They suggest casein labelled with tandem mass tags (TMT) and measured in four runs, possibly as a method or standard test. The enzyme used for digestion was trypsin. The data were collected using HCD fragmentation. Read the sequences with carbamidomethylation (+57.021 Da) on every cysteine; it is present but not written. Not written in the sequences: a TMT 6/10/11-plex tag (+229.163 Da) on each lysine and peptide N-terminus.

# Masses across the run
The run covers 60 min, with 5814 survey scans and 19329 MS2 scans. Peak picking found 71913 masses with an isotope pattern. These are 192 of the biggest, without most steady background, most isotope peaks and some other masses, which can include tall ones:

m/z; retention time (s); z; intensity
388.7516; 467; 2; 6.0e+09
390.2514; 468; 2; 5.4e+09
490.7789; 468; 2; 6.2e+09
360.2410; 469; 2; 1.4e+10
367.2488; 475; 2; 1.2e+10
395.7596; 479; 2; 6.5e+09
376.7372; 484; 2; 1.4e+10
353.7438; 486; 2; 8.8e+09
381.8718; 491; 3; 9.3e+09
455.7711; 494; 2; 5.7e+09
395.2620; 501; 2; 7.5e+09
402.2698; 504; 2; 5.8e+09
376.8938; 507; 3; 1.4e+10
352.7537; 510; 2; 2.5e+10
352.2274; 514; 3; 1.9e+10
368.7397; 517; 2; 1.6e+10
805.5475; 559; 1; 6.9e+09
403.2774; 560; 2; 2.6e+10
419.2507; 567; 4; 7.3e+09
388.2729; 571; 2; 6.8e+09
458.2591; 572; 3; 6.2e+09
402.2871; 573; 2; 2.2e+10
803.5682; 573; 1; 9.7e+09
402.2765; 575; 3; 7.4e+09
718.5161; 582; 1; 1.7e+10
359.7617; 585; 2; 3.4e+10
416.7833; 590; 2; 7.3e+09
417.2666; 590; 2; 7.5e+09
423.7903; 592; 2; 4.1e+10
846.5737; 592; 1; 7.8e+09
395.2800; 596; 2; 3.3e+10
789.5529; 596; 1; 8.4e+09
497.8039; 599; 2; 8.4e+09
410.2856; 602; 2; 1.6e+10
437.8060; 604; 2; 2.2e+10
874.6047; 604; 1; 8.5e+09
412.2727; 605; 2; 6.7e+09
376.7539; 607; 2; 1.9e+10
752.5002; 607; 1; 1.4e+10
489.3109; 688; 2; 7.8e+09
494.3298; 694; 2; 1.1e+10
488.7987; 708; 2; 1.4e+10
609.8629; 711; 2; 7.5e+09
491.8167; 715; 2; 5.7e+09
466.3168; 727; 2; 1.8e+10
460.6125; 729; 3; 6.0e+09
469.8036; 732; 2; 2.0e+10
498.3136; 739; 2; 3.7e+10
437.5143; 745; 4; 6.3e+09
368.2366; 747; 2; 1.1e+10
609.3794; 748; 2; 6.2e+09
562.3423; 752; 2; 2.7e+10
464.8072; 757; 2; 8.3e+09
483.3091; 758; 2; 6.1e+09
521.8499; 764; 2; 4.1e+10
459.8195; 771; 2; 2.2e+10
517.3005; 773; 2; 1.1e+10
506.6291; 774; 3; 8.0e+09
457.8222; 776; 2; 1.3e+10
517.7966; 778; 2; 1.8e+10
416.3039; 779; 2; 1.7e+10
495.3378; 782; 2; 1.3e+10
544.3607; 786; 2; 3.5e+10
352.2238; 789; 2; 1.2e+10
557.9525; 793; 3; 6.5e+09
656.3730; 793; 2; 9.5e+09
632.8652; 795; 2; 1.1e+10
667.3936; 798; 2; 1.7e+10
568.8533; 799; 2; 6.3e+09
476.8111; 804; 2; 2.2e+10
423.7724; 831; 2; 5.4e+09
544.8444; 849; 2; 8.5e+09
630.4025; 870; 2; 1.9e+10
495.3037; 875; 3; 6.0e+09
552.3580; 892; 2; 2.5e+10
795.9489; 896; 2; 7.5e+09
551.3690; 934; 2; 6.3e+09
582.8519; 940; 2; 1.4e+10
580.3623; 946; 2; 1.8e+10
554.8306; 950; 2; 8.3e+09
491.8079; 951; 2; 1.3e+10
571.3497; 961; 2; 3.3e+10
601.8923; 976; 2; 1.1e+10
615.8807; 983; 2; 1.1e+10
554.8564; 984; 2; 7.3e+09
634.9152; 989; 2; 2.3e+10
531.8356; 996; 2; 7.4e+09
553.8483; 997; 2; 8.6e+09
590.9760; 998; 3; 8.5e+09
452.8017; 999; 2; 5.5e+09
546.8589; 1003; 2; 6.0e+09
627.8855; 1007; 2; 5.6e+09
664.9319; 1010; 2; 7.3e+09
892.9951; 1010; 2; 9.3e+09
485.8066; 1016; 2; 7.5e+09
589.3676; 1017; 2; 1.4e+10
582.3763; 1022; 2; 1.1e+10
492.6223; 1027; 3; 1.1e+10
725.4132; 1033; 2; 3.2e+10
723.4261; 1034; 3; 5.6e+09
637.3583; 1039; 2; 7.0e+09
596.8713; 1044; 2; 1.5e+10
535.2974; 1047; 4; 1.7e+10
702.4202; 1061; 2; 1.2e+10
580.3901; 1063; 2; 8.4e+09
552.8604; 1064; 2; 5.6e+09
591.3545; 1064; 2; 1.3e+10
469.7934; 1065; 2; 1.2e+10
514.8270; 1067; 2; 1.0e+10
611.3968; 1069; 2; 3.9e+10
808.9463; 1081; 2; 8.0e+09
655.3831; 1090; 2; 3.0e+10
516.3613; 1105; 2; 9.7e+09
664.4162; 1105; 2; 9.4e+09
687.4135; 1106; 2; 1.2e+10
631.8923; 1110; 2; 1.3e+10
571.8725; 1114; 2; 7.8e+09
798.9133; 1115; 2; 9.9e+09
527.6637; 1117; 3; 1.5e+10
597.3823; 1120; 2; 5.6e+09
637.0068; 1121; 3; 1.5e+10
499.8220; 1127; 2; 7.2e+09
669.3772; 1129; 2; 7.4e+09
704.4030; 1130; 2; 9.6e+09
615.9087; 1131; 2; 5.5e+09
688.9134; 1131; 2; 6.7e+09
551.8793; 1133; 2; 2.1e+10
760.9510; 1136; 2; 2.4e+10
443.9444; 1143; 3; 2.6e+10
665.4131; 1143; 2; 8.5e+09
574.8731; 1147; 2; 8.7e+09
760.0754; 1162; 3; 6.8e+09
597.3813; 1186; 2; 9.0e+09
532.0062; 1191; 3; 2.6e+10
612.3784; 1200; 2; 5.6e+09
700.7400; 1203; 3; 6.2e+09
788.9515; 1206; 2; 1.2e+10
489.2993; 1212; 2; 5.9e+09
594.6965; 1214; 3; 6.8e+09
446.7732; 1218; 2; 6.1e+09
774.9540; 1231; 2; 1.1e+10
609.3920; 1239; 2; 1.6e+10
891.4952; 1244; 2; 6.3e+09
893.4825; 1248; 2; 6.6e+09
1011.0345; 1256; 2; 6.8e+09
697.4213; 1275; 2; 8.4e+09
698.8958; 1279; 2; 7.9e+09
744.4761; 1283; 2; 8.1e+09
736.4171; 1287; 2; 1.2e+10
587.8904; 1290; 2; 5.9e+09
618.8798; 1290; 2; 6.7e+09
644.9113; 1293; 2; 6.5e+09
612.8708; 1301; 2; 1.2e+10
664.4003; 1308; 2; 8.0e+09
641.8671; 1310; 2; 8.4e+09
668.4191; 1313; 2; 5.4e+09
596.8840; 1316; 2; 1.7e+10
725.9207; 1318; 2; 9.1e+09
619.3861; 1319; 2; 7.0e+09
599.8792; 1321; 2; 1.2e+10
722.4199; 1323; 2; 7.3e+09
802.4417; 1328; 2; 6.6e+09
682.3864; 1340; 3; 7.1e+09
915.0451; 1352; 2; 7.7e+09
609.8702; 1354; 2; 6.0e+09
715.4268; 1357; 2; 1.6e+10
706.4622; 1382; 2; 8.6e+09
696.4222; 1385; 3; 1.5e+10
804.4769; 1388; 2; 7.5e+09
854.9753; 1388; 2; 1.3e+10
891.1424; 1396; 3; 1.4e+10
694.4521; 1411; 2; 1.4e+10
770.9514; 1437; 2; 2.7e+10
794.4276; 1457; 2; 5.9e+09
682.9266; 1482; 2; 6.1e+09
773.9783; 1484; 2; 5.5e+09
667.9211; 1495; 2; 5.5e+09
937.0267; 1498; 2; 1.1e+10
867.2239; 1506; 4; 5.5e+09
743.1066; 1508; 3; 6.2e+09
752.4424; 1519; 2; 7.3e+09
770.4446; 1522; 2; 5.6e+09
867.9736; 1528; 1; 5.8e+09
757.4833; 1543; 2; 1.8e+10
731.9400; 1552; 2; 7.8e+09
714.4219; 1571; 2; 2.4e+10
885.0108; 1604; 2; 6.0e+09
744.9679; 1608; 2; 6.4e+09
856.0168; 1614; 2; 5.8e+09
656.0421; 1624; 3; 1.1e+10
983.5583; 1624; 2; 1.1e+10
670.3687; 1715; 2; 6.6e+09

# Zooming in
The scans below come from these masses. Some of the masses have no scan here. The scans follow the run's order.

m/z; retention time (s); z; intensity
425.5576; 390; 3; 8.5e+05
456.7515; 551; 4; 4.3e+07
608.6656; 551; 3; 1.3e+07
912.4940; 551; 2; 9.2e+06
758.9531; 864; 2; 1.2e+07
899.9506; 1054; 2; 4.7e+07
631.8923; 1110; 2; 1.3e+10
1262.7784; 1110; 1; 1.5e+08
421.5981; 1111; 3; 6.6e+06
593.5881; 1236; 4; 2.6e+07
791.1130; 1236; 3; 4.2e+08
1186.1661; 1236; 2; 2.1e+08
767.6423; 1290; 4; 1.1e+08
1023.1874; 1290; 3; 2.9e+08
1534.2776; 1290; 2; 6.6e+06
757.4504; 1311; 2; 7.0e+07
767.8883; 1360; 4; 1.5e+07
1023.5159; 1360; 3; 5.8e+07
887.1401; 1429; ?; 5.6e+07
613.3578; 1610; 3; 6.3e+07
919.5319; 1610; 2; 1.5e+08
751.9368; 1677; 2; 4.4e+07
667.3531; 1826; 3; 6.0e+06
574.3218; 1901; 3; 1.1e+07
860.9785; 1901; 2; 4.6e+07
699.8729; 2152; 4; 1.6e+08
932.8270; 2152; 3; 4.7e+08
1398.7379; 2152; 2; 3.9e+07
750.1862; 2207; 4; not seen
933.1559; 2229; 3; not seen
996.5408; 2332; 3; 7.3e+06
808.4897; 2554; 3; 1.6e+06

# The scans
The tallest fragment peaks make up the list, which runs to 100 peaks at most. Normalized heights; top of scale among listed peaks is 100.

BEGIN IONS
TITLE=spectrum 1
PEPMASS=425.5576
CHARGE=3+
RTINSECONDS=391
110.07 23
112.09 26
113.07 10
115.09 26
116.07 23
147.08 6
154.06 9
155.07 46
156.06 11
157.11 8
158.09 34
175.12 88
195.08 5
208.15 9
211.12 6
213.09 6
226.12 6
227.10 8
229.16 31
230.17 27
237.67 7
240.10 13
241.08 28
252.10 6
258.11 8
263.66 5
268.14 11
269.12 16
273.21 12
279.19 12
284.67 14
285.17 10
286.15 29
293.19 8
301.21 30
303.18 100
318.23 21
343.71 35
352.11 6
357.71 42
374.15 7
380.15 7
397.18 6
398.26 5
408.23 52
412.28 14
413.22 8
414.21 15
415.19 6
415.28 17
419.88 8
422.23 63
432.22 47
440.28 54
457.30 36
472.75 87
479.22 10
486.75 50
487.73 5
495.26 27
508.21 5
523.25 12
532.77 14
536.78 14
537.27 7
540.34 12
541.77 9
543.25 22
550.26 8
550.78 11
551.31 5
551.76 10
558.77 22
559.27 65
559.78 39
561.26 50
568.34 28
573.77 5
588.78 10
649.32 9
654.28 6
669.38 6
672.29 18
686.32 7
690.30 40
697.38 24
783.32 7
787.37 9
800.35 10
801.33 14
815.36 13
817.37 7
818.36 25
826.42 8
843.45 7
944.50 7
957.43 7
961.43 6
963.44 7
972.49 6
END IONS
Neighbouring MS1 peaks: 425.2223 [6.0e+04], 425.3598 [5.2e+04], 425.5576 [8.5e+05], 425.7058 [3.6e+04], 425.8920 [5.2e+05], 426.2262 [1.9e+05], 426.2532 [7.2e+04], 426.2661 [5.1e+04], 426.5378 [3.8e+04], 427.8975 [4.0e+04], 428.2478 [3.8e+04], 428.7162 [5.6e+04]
Peptide candidates:
1. ARQEEEQR - 99%
Peaks accounted for: y1 (175.12); y2 (303.18); y3 (432.22); y4 (561.26); y5 (690.30); y6 (818.36); y7(2+) (487.73); b1 (301.21); b2 (457.30); b2(2+) (229.16); b3(2+) (293.19); b4(2+) (357.71); b5 (843.45); b5(2+) (422.23); b6 (972.49); b6(2+) (486.75); b7(2+) (550.78); y1-H2O (157.11); y1-NH3 (158.09); y2-H2O (285.17); y2-NH3 (286.15); y3-H2O (414.21); y3-NH3 (415.19); y4-H2O (543.25); y5-H2O (672.29); y6-H2O (800.35); y6-NH3 (801.33); y7-NH3 (957.43); y7-NH3(2+) (479.22); b2-NH3 (440.28); b3-NH3 (568.34); b3-NH3(2+) (284.67); b4-NH3 (697.38); b5-NH3 (826.42); b5-H2O(2+) (413.22); b7-H2O(2+) (541.77); a1 (273.21); a6 (944.50); prec-NH3(3+) (419.88); internal QE-H2O (240.10); internal QE (258.11); R-NH3 immonium (112.09); intact tag (230.17)

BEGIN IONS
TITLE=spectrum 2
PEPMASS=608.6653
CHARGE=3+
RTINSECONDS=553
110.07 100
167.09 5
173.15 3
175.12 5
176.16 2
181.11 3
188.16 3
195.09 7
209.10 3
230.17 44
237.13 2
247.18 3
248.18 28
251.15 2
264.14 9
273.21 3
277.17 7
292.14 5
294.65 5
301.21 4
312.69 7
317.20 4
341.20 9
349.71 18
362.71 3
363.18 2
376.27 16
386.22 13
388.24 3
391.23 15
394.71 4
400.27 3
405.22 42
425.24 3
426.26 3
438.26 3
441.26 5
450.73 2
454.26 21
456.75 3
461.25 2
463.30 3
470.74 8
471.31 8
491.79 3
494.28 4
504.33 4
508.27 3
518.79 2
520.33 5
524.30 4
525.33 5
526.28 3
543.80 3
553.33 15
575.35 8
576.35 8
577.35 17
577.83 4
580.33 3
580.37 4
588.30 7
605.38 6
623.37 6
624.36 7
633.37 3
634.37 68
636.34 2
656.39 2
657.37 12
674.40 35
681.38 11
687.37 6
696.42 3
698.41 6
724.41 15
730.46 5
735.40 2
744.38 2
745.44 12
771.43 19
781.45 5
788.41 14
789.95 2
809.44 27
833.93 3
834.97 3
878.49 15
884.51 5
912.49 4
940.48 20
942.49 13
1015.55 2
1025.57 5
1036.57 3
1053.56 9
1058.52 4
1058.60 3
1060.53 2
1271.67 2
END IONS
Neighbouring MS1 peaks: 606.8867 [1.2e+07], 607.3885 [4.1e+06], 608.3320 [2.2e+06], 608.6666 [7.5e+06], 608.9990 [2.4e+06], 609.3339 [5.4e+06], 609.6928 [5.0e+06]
Peptide candidates:
1. SHVAGQMLHGGGSK - 99%
Peaks accounted for: y1 (376.27); y2 (463.30); y3 (520.33); y4 (577.35); y5 (634.37); y6 (771.43); y6(2+) (386.22); y7 (884.51); y8 (1015.55); y8(2+) (508.27); y11 (1271.67); y11(2+) (636.34); b1 (317.20); b2 (454.26); b3 (553.33); b3(2+) (277.17); b4 (624.36); b4(2+) (312.69); b5 (681.38); b5(2+) (341.20); b6 (809.44); b6(2+) (405.22); b7 (940.48); b7(2+) (470.74); b8 (1053.56); a2 (426.26); a3 (525.33); a6 (781.45); a7 (912.49); a8 (1025.57); internal HG-CO (167.09); internal HG (195.09); internal HV (237.13); internal LH (251.15); H immonium (110.07); intact tag (230.17)

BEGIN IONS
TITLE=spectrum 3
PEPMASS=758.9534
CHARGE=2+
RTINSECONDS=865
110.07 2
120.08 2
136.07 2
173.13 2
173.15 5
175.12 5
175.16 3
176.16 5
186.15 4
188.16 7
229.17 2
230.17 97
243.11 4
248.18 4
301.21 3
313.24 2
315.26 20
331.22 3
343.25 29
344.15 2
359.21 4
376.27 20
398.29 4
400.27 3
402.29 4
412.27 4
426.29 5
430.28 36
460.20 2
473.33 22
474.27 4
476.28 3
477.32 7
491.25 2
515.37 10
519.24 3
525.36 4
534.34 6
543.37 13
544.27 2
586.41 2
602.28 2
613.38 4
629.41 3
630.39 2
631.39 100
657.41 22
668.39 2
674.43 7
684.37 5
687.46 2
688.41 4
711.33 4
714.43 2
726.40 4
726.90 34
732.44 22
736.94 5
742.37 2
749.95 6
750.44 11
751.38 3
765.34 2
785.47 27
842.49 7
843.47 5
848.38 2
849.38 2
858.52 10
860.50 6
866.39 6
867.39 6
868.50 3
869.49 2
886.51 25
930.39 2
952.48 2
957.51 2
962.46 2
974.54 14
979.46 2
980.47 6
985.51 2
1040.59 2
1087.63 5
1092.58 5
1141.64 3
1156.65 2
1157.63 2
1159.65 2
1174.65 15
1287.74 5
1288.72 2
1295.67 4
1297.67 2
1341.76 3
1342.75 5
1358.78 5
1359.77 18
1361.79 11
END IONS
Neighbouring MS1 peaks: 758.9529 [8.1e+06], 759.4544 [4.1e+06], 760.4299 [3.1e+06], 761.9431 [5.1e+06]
Peptide candidates:
1. ISINQTPGTK - 99%
Peaks accounted for: y1 (376.27); y2 (477.32); y3 (534.34); y4 (631.39); y5 (732.44); y6 (860.50); y7 (974.54); y8 (1087.63); y9 (1174.65); b1 (343.25); b2 (430.28); b3 (543.37); b4 (657.41); b5 (785.47); b6 (886.51); b8 (1040.59); b9 (1141.64); y4-H2O (613.38); y5-H2O (714.43); y6-H2O (842.49); y6-NH3 (843.47); y7-NH3 (957.51); y9-H2O (1156.65); y9-NH3 (1157.63); b2-H2O (412.27); b3-H2O (525.36); b6-H2O (868.50); b6-NH3 (869.49); a1 (315.26); a2 (402.29); a3 (515.37); a4 (629.41); a6 (858.52); prec-H2O(2+) (749.95); prec-NH3(2+) (750.44); internal NQ (243.11); internal NQT (344.15); intact tag (230.17)

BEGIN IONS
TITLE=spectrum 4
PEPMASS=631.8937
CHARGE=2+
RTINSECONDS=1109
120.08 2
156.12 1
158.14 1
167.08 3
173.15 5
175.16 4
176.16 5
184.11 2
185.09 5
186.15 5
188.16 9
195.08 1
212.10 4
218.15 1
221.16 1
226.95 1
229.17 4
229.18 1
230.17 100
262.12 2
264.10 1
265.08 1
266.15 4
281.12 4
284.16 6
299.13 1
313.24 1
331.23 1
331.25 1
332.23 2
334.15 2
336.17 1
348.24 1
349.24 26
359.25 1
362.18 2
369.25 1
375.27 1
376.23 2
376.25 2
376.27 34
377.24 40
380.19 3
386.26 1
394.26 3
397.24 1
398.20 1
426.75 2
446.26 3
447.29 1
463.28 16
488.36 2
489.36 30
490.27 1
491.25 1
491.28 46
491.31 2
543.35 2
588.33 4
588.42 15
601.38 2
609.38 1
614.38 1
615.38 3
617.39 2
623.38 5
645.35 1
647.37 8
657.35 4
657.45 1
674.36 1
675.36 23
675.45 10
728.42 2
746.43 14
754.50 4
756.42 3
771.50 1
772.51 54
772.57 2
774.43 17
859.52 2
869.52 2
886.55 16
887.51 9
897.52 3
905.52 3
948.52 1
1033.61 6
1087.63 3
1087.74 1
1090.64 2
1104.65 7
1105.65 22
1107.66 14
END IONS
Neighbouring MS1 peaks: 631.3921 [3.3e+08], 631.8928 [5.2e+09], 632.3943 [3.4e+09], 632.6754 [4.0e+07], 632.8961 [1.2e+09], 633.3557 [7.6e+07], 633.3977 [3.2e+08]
Peptide candidates:
1. FNPSVLK - 99%
Peaks accounted for: y1 (376.27); y2 (489.36); y3 (588.42); y4 (675.45); y5 (772.51); y6 (886.55); b1 (377.24); b2 (491.28); b3 (588.33); b4 (675.36); b5 (774.43); b6 (887.51); y1-NH3 (359.25); y4-H2O (657.45); y5-H2O (754.50); y6-NH3 (869.52); b4-H2O (657.35); b5-H2O (756.42); a1 (349.24); a2 (463.28); a4 (647.37); a5 (746.43); a6 (859.52); prec-NH3(2+) (623.38); internal PS-H2O (167.08); internal NP-CO (184.11); internal PS (185.09); internal NP (212.10); internal PSV-H2O (266.15); internal NPS-H2O (281.12); internal PSV (284.16); internal NPS (299.13); internal PSVL (397.24); internal NPSV (398.20); F immonium (120.08); intact tag (230.17)

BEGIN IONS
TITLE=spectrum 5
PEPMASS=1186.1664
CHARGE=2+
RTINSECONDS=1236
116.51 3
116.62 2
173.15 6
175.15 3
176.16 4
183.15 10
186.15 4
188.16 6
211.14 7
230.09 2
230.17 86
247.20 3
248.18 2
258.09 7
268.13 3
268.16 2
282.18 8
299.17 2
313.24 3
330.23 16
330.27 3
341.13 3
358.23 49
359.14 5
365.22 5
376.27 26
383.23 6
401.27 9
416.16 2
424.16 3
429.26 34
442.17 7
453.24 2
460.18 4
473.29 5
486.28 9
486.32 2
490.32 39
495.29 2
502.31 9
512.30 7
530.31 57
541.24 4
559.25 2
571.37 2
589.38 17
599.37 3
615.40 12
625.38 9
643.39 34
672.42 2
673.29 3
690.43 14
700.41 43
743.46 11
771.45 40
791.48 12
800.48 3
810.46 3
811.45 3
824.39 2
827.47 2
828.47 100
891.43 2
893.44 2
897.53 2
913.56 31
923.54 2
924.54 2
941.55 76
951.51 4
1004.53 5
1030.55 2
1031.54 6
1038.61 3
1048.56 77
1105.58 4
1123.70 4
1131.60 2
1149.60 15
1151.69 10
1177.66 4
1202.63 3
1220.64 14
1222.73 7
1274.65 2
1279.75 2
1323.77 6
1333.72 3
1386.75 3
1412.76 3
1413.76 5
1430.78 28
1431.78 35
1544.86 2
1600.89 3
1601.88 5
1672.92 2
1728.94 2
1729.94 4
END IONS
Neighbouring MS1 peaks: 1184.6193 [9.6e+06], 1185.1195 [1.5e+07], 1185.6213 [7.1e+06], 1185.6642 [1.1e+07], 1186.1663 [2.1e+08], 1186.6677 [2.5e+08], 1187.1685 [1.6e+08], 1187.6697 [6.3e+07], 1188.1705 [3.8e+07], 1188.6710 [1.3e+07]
Peptide candidates:
1. QATLGAGLPIATPCTTVNK - 99%
Peaks accounted for: y1 (376.27); y2 (490.32); y3 (589.38); y4 (690.43); y5 (791.48); y6 (951.51); y7 (1048.56); y8 (1149.60); y9 (1220.64); y10 (1333.72); y11 (1430.78); y13 (1600.89); y15 (1728.94); b1 (358.23); b2 (429.26); b3 (530.31); b4 (643.39); b5 (700.41); b6 (771.45); b7 (828.47); b8 (941.55); b9 (1038.61); b10 (1151.69); b11 (1222.73); b12 (1323.77); y2-NH3 (473.29); y3-H2O (571.37); y4-H2O (672.42); y7-H2O (1030.55); y7-NH3 (1031.54); y8-H2O (1131.60); y9-H2O (1202.63); y11-H2O (1412.76); y11-NH3 (1413.76); b3-H2O (512.30); b4-H2O (625.38); b7-H2O (810.46); b7-NH3 (811.45); b8-H2O (923.54); b8-NH3 (924.54); a1 (330.23); a2 (401.27); a3 (502.31); a4 (615.40); a6 (743.46); a7 (800.48); a8 (913.56); a10 (1123.70); internal LP-CO (183.15); internal LP (211.14); internal PC-CO (230.09); internal PC (258.09); internal GLP (268.16); internal PIA (282.18); internal LGAG (299.17); internal TPC-H2O (341.13); internal TPC (359.14); internal PIAT (383.23); internal TPCT (460.18); internal PCTTV (559.25); internal PCTTVN (673.29); intact tag (230.17); y11+i (1431.78); y13+i (1601.88)

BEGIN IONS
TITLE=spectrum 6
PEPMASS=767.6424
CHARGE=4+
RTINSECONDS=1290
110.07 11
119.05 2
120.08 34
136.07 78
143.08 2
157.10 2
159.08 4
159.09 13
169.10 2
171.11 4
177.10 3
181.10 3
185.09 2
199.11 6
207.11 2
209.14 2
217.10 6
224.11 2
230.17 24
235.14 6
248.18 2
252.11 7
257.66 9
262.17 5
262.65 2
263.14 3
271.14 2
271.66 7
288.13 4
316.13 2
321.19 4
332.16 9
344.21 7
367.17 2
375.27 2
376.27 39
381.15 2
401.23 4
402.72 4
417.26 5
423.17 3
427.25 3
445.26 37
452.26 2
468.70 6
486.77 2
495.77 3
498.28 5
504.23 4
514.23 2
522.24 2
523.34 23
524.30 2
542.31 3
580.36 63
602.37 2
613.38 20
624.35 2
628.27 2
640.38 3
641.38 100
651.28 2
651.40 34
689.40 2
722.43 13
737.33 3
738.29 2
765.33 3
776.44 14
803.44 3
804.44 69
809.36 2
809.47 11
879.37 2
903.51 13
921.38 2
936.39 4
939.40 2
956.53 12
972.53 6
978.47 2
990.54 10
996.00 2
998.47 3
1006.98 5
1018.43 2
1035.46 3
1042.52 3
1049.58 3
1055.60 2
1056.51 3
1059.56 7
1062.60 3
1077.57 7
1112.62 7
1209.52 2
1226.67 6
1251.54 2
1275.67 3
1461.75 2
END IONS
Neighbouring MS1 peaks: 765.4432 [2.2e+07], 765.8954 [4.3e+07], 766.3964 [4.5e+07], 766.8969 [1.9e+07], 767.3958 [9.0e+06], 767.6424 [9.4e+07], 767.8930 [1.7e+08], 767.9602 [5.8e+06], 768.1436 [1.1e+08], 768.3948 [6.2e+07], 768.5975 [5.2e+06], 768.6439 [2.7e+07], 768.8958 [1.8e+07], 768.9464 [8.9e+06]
Peptide candidates:
1. NTPVYVSSPTWENHNGVFSAAGFK - 99%
Peaks accounted for: y1 (376.27); y2 (523.34); y2(2+) (262.17); y3 (580.36); y4 (651.40); y5 (722.43); y6 (809.47); y7 (956.53); y8 (1055.60); y9 (1112.62); y10 (1226.67); y16(2+) (996.00); b1 (344.21); b2 (445.26); b3 (542.31); b4 (641.38); b5 (804.44); b6 (903.51); b7 (990.54); b8 (1077.57); b10 (1275.67); b11 (1461.75); b15(2+) (978.47); b16(2+) (1006.98); b17(2+) (1056.51); b2-H2O (427.25); b3-H2O (524.30); b4-NH3 (624.35); b7-H2O (972.53); b8-H2O (1059.56); b16-NH3(2+) (998.47); a2 (417.26); a4 (613.38); a5 (776.44); a8 (1049.58); internal AA (143.08); internal GV (157.10); internal SA (159.08); internal TP-CO (171.11); internal TP-H2O (181.10); internal SP (185.09); internal TP (199.11); internal NH-CO (224.11); internal VY-CO (235.14); internal NH (252.11); internal VY (263.14); internal NGV (271.14); internal TW (288.13); internal WE (316.13); internal ENH (381.15); internal NHNG (423.17); internal PTWE (514.23); internal PTWEN (628.27); internal PTWENH (765.33); H immonium (110.07); F immonium (120.08); Y immonium (136.07); W immonium (159.09); intact tag (230.17)

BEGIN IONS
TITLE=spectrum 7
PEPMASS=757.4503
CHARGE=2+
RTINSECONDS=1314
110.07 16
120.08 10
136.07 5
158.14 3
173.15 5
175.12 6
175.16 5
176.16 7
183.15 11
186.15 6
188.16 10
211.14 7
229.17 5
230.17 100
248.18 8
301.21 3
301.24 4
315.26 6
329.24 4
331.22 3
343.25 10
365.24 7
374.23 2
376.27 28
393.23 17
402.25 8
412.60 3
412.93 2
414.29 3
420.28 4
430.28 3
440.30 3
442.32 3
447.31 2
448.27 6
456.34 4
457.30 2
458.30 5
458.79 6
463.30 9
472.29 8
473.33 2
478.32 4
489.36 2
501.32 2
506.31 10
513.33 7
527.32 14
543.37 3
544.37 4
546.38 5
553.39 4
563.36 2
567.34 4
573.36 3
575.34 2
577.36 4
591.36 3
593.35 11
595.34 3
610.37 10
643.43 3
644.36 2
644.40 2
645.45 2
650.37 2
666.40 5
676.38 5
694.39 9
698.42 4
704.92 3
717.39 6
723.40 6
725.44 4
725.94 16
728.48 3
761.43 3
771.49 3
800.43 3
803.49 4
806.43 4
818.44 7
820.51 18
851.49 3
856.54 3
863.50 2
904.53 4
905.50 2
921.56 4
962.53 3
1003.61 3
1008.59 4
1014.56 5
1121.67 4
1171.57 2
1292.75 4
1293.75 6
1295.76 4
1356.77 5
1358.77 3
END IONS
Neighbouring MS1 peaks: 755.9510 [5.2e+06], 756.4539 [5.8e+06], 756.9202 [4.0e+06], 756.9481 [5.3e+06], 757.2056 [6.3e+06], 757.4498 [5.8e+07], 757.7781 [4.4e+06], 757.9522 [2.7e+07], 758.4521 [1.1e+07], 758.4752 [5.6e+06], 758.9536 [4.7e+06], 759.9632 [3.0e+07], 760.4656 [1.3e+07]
Peptide candidates:
1. YLSTPIFSK - 99%
Peaks accounted for: y1 (376.27); y2 (463.30); y3 (610.37); y5 (820.51); y6 (921.56); y7 (1008.59); y8 (1121.67); b1 (393.23); b2 (506.31); b3 (593.35); b4 (694.39); b6 (904.53); b3-H2O (575.34); b4-H2O (676.38); a1 (365.24); a2 (478.32); a4 (666.40); F immonium (120.08); Y immonium (136.07); intact tag (230.17)

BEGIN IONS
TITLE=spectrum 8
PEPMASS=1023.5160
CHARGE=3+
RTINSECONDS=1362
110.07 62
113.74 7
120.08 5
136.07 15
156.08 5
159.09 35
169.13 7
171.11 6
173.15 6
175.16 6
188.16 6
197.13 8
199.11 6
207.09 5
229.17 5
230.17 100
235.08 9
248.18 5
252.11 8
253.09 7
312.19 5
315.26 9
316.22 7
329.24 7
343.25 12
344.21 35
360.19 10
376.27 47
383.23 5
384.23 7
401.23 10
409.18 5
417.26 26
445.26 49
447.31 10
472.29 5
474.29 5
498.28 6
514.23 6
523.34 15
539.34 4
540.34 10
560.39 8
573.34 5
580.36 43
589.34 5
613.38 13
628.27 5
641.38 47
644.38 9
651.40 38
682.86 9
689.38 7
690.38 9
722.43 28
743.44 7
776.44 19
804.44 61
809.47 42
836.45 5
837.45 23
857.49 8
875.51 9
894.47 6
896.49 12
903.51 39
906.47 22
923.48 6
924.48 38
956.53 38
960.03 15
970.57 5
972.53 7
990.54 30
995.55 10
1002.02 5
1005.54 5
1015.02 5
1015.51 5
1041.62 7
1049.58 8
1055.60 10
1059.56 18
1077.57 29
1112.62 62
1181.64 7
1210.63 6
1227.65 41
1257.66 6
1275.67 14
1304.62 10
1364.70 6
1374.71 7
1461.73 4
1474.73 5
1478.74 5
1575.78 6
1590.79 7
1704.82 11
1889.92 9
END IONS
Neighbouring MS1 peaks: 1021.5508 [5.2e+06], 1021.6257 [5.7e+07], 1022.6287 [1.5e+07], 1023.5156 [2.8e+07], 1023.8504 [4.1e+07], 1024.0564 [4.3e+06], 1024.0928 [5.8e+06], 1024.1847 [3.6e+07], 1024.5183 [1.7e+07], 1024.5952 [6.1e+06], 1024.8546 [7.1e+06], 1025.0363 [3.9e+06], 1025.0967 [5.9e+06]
Relative to scan 6, this peptide measures about 0.99 Da heavier. The peaks in common include that scan's y2, y3, y4, y5, y6, y7, y8 and y9. Shifted by that mass: that scan's y10 to 1227.65.
Peptide candidates:
1. NTPVYVSSPTWENHN(deam)GVFSAAGFK - 90%
Peaks accounted for: y1 (376.27); y2 (523.34); y3 (580.36); y4 (651.40); y5 (722.43); y6 (809.47); y7 (956.53); y8 (1055.60); y9 (1112.62); y10 (1227.65); y11 (1364.70); y11(2+) (682.86); y12 (1478.74); b1 (344.21); b2 (445.26); b4 (641.38); b5 (804.44); b6 (903.51); b7 (990.54); b8 (1077.57); b10 (1275.67); b12 (1590.79); b13 (1704.82); y10-NH3 (1210.63); b7-H2O (972.53); b8-H2O (1059.56); b10-H2O (1257.66); a1 (316.22); a2 (417.26); a4 (613.38); a5 (776.44); a6 (875.51); a8 (1049.58); internal PV-CO (169.13); internal TP-CO (171.11); internal PV (197.13); internal TP (199.11); internal NH (252.11); internal HN(deam) (253.09); internal PVY (360.19); internal HN(deam)GV (409.18); internal PTWE (514.23); internal PTWEN (628.27); H immonium (110.07); F immonium (120.08); Y immonium (136.07); W immonium (159.09); intact tag (230.17)

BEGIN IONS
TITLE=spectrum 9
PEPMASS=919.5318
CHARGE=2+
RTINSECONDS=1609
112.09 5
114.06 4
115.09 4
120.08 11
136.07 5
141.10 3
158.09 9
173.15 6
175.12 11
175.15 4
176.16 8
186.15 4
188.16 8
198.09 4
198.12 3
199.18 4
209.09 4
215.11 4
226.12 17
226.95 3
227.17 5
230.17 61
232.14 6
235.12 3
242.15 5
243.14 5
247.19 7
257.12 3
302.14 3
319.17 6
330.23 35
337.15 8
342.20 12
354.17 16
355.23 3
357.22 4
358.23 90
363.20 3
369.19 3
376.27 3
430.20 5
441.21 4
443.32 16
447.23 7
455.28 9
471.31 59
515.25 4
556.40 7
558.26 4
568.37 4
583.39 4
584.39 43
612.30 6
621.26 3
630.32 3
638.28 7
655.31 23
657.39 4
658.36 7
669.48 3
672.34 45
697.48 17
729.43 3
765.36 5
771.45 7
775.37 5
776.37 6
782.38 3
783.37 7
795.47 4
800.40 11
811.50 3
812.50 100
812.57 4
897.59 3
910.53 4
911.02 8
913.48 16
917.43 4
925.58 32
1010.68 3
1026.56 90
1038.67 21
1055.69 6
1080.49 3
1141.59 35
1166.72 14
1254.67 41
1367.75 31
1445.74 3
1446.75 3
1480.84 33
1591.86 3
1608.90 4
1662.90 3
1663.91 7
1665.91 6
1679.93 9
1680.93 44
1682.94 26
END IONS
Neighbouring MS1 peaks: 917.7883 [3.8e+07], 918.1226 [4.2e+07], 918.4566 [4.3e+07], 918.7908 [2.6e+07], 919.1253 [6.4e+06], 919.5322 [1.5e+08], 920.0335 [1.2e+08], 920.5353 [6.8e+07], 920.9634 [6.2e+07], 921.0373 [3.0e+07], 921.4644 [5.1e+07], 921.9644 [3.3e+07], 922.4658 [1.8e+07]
Peptide candidates:
1. QLLLDILQPQQSGR - 99%
Peaks accounted for: y1 (175.12); y2 (232.14); y3 (319.17); y4 (447.23); y6 (672.34); y7 (800.40); y8 (913.48); y9 (1026.56); y10 (1141.59); y11 (1254.67); y12 (1367.75); y13 (1480.84); b1 (358.23); b2 (471.31); b3 (584.39); b4 (697.48); b5 (812.50); b6 (925.58); b7 (1038.67); b8 (1166.72); y1-NH3 (158.09); y2-NH3 (215.11); y3-NH3 (302.14); y4-NH3 (430.20); y5-NH3 (558.26); y6-NH3 (655.31); y7-H2O (782.38); y7-NH3 (783.37); b5-NH3 (795.47); a1 (330.23); a2 (443.32); a3 (556.40); a4 (669.48); a6 (897.59); a7 (1010.68); prec-H2O(2+) (910.53); prec-NH3(2+) (911.02); internal QP-CO (198.12); internal LL-CO (199.18); internal QP (226.12); internal LL (227.17); internal LQ (242.15); internal QQ (257.12); internal LLD (342.20); internal QPQ (354.17); internal ILQ (355.23); internal PQQS (441.21); internal LLLD (455.28); R-NH3 immonium (112.09); intact tag (230.17)

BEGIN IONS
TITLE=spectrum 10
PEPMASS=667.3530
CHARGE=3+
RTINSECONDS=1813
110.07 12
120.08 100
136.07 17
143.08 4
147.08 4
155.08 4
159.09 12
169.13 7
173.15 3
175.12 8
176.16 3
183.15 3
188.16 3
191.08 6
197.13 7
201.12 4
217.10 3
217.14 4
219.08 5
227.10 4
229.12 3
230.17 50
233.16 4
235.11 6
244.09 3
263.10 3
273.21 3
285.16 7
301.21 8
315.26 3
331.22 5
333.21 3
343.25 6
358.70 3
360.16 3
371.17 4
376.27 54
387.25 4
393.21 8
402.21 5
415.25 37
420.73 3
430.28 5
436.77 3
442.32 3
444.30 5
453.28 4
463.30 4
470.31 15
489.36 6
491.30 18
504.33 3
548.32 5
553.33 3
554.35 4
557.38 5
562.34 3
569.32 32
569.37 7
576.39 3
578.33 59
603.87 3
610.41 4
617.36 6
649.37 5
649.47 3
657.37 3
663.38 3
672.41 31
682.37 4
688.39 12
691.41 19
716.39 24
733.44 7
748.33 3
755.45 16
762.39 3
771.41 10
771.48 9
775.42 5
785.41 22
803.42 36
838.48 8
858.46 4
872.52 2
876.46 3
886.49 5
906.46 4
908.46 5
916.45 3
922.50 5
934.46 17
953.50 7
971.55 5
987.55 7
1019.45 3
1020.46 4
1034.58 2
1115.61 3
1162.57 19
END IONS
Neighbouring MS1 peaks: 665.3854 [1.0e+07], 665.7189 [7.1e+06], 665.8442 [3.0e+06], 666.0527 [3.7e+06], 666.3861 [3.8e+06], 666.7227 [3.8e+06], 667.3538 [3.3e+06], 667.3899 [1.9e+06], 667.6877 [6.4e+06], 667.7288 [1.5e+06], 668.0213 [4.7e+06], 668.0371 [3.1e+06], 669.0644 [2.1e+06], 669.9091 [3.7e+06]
Peptide candidates:
1. ANPGFSMLDFLSDK - 99%
Peaks accounted for: y1 (376.27); y2 (491.30); y3 (578.33); y4 (691.41); y5 (838.48); y6 (953.50); b1 (301.21); b2 (415.25); b4 (569.32); b5 (716.39); b6 (803.42); b7 (934.46); b9 (1162.57); b6-H2O (785.41); b7-H2O (916.45); a1 (273.21); a2 (387.25); a5 (688.39); a6 (775.42); a7 (906.46); internal PG (155.08); internal SM-CO (191.08); internal LS (201.12); internal FS-H2O (217.10); internal SM (219.08); internal LD (229.12); internal FS (235.11); internal DF (263.10); internal MLD (360.16); F immonium (120.08); intact tag (230.17)

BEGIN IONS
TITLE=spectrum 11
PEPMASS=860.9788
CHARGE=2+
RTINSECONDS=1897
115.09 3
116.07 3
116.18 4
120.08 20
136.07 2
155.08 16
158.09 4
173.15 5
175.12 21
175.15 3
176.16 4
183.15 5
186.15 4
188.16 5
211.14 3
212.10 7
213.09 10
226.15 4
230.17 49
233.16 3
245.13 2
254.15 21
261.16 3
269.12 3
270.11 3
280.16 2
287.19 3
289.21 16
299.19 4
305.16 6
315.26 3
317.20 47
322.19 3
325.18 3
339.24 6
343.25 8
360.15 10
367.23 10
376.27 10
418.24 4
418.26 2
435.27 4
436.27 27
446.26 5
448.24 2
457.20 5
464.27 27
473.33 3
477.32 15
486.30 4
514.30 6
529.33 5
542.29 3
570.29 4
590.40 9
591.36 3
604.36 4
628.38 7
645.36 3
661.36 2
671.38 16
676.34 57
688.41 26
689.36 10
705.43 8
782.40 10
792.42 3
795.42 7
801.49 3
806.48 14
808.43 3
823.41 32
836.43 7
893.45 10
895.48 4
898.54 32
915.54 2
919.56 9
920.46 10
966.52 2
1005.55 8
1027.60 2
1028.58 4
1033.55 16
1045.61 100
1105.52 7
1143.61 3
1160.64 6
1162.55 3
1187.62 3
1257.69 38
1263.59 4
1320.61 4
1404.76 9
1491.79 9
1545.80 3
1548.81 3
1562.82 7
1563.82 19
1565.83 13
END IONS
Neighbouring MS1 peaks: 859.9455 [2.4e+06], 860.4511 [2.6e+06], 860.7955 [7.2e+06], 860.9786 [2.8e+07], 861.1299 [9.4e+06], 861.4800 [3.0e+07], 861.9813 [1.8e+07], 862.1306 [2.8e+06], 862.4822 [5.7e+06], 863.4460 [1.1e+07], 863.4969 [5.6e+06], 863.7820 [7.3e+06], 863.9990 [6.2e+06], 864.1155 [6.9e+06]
Peptide candidates:
1. SFPDFPIPGVLFR - 99%
Peaks accounted for: y1 (175.12); y2 (322.19); y3 (435.27); y5 (591.36); y6 (688.41); y7 (801.49); y8 (898.54); y9 (1045.61); y10 (1160.64); y11 (1257.69); y12 (1404.76); b1 (317.20); b2 (464.27); b4 (676.34); b5 (823.41); b6 (920.46); b7 (1033.55); b9 (1187.62); y1-NH3 (158.09); y2-NH3 (305.16); y3-NH3 (418.24); y6-NH3 (671.38); y9-NH3 (1028.58); y10-NH3 (1143.61); b2-H2O (446.26); a1 (289.21); a2 (436.27); a5 (795.42); a7 (1005.55); internal PG (155.08); internal PI-CO (183.15); internal PI (211.14); internal PD (213.09); internal LF-CO (233.16); internal FP (245.13); internal PGV (254.15); internal LF (261.16); internal FPD (360.15); internal IPGV (367.23); internal PDFP (457.20); internal PGVLF (514.30); internal PDFPI (570.29); F immonium (120.08); intact tag (230.17)

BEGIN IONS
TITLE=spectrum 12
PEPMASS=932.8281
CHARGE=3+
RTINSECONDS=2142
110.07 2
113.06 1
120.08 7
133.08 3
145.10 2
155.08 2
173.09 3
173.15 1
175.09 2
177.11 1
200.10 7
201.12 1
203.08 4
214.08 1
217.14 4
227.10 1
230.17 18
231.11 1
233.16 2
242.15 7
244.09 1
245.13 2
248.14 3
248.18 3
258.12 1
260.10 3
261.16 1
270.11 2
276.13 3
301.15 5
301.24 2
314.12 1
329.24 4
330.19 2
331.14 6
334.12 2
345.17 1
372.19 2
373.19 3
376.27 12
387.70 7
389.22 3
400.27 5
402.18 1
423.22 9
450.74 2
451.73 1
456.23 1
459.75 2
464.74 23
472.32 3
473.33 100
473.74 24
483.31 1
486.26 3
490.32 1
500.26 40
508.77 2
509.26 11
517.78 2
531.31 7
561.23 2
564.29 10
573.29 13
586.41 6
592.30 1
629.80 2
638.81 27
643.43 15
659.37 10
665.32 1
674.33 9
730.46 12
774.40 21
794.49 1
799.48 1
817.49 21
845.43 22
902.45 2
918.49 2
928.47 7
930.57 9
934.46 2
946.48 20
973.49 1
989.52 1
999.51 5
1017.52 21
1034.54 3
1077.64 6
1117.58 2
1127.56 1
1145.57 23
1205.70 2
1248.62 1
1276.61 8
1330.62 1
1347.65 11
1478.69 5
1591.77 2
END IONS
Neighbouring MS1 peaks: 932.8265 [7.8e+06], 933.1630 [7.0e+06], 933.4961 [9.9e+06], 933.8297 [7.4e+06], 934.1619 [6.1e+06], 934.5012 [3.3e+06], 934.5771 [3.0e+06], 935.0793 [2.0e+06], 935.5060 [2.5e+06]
Peptide candidates:
1. VAMQDATAQMAMLQFISSGLPK - 99%
Peaks accounted for: y1 (376.27); y2 (473.33); y3 (586.41); y4 (643.43); y5 (730.46); y6 (817.49); y7 (930.57); y8 (1077.64); y9 (1205.70); b1 (329.24); b2 (400.27); b3 (531.31); b4 (659.37); b5 (774.40); b6 (845.43); b7 (946.48); b8 (1017.52); b9 (1145.57); b10 (1276.61); b11 (1347.65); b12 (1478.69); b13 (1591.77); y6-H2O (799.48); b7-H2O (928.47); b8-H2O (999.51); b9-H2O (1127.56); b11-NH3 (1330.62); a1 (301.24); a7 (918.49); a8 (989.52); a9 (1117.58); a10 (1248.62); internal AT-CO (145.10); internal AT-H2O (155.08); internal AT (173.09); internal AM-CO (175.09); internal AQ (200.10); internal IS (201.12); internal AM (203.08); internal ML-CO (217.14); internal FI-CO (233.16); internal LQ (242.15); internal QD (244.09); internal ML (245.13); internal QF-CO (248.14); internal MQ (260.10); internal FI (261.16); internal QF (276.13); internal TAQ (301.15); internal AMQ (331.14); internal MAM (334.12); internal ISSG (345.17); internal MLQ (373.19); internal LQF (389.22); internal AQMA (402.18); F immonium (120.08); intact tag (230.17)

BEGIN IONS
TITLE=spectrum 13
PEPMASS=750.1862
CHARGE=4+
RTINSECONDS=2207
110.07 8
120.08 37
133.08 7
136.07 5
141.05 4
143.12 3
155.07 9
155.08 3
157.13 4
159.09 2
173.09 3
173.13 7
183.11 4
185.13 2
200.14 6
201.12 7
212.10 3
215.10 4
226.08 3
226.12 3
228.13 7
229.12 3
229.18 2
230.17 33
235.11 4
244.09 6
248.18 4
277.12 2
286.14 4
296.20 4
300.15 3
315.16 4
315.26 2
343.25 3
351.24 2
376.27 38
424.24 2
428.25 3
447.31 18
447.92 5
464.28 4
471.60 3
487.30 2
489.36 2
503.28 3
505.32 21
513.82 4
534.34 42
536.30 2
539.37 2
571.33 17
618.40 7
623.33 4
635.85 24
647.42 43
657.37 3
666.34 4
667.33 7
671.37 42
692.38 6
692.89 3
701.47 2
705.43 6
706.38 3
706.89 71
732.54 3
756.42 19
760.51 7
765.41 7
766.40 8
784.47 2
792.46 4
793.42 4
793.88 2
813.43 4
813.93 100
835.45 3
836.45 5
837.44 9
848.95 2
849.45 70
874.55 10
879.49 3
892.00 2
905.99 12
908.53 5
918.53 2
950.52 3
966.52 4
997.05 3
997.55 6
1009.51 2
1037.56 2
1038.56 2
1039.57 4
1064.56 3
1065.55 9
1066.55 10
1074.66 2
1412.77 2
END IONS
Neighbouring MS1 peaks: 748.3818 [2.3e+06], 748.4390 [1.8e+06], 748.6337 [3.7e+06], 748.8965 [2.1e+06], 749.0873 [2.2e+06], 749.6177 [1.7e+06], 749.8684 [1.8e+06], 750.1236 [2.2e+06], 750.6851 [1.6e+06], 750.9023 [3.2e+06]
Peptide candidates:
1. NKPEVDEAAVDAILSLNIISAK - 99%
Peaks accounted for: y1 (376.27); y2 (447.31); y3 (534.34); y4 (647.42); y5 (760.51); y6 (874.55); y8 (1074.66); b2 (701.47); b2(2+) (351.24); b4(2+) (464.28); b5(2+) (513.82); b6(2+) (571.33); b7(2+) (635.85); b8(2+) (671.37); b9 (1412.77); b9(2+) (706.89); b10(2+) (756.42); b11(2+) (813.93); b12(2+) (849.45); b13(2+) (905.99); y13-H2O(2+) (784.47); b15-H2O(2+) (997.05); b15-NH3(2+) (997.55); internal AI-CO (157.13); internal LS-CO (173.13); internal LS-H2O (183.11); internal AI (185.13); internal LN-CO (200.14); internal LS (201.12); internal VD (215.10); internal LN (228.13); internal EV (229.12); internal AVD (286.14); internal DAI (300.15); internal SLN (315.16); internal LSLN (428.25); intact tag (230.17)

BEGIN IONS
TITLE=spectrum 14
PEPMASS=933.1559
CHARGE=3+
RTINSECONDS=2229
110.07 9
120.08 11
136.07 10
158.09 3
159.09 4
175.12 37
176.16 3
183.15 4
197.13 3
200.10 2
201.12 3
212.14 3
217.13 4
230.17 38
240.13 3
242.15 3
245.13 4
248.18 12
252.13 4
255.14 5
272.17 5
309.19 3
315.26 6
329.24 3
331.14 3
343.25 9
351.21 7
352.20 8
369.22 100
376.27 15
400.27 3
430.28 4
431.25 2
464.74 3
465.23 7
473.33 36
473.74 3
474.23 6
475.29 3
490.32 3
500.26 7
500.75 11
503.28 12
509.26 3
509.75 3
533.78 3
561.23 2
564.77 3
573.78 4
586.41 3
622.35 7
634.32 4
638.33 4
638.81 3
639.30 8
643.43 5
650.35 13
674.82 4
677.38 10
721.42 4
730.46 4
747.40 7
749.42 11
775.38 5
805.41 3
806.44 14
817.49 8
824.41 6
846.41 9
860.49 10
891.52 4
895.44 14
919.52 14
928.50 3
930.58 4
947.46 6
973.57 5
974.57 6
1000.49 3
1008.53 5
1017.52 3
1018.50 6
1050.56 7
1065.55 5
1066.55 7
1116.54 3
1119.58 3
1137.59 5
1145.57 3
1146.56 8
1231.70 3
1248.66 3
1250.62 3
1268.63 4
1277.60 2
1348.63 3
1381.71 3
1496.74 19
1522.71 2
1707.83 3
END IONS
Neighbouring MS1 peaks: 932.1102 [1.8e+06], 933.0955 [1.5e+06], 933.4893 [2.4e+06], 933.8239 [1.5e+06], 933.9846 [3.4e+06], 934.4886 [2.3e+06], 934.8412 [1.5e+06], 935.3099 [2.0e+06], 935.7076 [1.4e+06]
Against scan 12, this peptide measures about 0.98 Da heavier. Shared peaks include that scan's b2, y1, y2, y3, y4, y5, y6 and y7. Shifted by that mass: that scan's b5 to 775.38, b6 to 846.41, b7 to 947.46, b8 to 1018.50, b9 to 1146.56.
Peptide candidates:
1. VAMQ(deam)DATAQMAMLQFISSGLPK - 90%
Peaks accounted for: y1 (376.27); y2 (473.33); y3 (586.41); y4 (643.43); y5 (730.46); y6 (817.49); y7 (930.58); b1 (329.24); b2 (400.27); b5 (775.38); b6 (846.41); b7 (947.46); b8 (1018.50); b9 (1146.56); b10 (1277.60); b11 (1348.63); b8-H2O (1000.49); F immonium (120.08); intact tag (230.17)

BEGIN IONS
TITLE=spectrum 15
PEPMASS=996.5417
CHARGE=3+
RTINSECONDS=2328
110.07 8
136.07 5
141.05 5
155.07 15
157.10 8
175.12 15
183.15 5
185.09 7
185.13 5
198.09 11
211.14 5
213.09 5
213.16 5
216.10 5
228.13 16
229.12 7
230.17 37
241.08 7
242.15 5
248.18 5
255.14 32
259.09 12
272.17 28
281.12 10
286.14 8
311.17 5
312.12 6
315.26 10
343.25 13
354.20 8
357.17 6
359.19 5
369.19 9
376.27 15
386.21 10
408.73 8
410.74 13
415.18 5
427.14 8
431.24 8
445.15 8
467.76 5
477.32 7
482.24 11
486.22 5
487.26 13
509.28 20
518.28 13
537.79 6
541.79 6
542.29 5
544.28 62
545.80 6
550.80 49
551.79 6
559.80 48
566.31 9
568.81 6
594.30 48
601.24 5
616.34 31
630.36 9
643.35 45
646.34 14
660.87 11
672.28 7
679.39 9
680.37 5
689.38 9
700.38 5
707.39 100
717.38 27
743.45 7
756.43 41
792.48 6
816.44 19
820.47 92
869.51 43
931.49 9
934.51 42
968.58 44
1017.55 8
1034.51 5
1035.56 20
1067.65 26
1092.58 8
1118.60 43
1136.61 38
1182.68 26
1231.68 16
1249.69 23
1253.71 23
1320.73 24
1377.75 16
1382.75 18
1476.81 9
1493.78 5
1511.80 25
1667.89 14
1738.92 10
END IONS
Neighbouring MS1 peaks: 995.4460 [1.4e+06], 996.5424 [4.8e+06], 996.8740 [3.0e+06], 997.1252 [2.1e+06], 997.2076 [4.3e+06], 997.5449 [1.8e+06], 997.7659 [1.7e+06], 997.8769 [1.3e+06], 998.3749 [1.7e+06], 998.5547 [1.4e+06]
Peptide candidates:
1. SNYLLNTTIAGVEEADVVLLVGTNPR - 99%
Peaks accounted for: y1 (175.12); y2 (272.17); y3 (386.21); y4 (487.26); y5 (544.28); y6 (643.35); y7 (756.43); y8 (869.51); y9 (968.58); y10 (1067.65); y11 (1182.68); y12 (1253.71); y13 (1382.75); y14 (1511.80); y16 (1667.89); y17 (1738.92); b2 (431.24); b3 (594.30); b4 (707.39); b5 (820.47); b6 (934.51); b7 (1035.56); b8 (1136.61); b9 (1249.69); b10 (1320.73); b11 (1377.75); b12 (1476.81); y2-NH3 (255.14); y3-NH3 (369.19); y14-H2O (1493.78); b4-H2O (689.38); b7-H2O (1017.55); b8-H2O (1118.60); b9-H2O (1231.68); a3 (566.31); a4 (679.39); a5 (792.48); internal GV (157.10); internal IA (185.13); internal NT-H2O (198.09); internal VL (213.16); internal NT (216.10); internal LN (228.13); internal VE (229.12); internal EE-H2O (241.08); internal IAG (242.15); internal EE (259.09); internal GVE (286.14); internal AGVE (357.17); internal GVEE (415.18); internal EEAD (445.15); Y immonium (136.07); intact tag (230.17)

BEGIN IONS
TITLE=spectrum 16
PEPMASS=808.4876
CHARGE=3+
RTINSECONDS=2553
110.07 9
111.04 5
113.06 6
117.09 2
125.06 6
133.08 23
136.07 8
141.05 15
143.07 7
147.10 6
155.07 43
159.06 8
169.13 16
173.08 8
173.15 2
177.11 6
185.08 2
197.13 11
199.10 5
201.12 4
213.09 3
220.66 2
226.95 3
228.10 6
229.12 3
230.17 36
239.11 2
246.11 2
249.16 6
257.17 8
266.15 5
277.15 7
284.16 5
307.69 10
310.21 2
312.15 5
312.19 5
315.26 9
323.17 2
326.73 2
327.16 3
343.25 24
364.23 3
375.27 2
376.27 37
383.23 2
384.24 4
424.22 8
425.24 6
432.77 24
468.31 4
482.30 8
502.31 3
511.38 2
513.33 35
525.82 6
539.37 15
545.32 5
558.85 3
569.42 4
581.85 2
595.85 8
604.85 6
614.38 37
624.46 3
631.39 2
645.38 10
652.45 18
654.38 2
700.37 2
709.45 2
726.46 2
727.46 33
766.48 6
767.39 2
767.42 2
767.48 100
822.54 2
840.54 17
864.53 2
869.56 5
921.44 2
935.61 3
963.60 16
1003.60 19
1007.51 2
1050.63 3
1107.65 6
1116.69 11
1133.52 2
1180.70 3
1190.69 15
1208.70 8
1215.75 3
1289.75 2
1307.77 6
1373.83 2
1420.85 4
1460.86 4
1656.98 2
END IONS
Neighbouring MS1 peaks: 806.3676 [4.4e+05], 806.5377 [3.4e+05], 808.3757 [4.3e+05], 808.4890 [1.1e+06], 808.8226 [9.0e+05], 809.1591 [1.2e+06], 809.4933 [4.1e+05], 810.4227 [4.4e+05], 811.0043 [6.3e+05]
Peptide candidates:
1. LPVLDPVSGTVLYILTHK - 99%
Peaks accounted for: y1 (376.27); y2 (513.33); y2(2+) (257.17); y3 (614.38); y3(2+) (307.69); y4 (727.46); y4(2+) (364.23); y5 (840.54); y6 (1003.60); y6(2+) (502.31); y7 (1116.69); y7(2+) (558.85); y8 (1215.75); y10 (1373.83); y11 (1460.86); y13 (1656.98); b1 (343.25); b3 (539.37); b4 (652.45); b5 (767.48); b6 (864.53); b7 (963.60); b8 (1050.63); b9 (1107.65); b10 (1208.70); b11 (1307.77); b12 (1420.85); y4-H2O (709.45); y5-H2O (822.54); b10-H2O (1190.69); b11-H2O (1289.75); a1 (315.26); a3 (511.38); a4 (624.46); a7 (935.61); a10 (1180.70); internal PV-CO (169.13); internal PV (197.13); internal TV (201.12); internal DP (213.09); internal SGT-H2O (228.10); internal LD (229.12); internal TH (239.11); internal SGT (246.11); internal LY-CO (249.16); internal PVS-H2O (266.15); internal LY (277.15); internal PVS (284.16); internal PVL (310.21); internal DPV (312.15); internal PVLD (425.24); H immonium (110.07); Y immonium (136.07); intact tag (230.17)

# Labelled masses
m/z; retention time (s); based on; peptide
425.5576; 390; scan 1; ARQEEEQR
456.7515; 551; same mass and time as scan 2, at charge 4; SHVAGQMLHGGGSK
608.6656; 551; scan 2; SHVAGQMLHGGGSK
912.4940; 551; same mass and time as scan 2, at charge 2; SHVAGQMLHGGGSK
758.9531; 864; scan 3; ISINQTPGTK
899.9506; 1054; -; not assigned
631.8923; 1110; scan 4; FNPSVLK
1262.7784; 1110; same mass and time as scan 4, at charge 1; FNPSVLK
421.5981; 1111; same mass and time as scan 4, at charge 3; FNPSVLK
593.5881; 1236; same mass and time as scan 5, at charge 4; QATLGAGLPIATPCTTVNK
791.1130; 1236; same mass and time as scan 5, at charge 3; QATLGAGLPIATPCTTVNK
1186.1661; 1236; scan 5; QATLGAGLPIATPCTTVNK
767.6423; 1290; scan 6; NTPVYVSSPTWENHNGVFSAAGFK
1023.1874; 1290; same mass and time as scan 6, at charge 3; NTPVYVSSPTWENHNGVFSAAGFK
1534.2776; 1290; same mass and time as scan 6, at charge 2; NTPVYVSSPTWENHNGVFSAAGFK
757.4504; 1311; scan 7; YLSTPIFSK
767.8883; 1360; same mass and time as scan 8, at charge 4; NTPVYVSSPTWENHN(deam)GVFSAAGFK
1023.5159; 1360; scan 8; NTPVYVSSPTWENHN(deam)GVFSAAGFK
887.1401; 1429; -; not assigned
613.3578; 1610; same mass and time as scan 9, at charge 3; QLLLDILQPQQSGR
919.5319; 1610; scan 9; QLLLDILQPQQSGR
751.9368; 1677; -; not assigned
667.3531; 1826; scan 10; ANPGFSMLDFLSDK
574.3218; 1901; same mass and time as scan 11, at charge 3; SFPDFPIPGVLFR
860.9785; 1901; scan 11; SFPDFPIPGVLFR
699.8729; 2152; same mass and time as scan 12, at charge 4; VAMQDATAQMAMLQFISSGLPK
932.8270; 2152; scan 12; VAMQDATAQMAMLQFISSGLPK
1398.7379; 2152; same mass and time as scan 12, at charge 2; VAMQDATAQMAMLQFISSGLPK
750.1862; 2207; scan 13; NKPEVDEAAVDAILSLNIISAK
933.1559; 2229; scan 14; VAMQ(deam)DATAQMAMLQFISSGLPK
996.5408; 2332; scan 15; SNYLLNTTIAGVEEADVVLLVGTNPR
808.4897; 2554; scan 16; LPVLDPVSGTVLYILTHK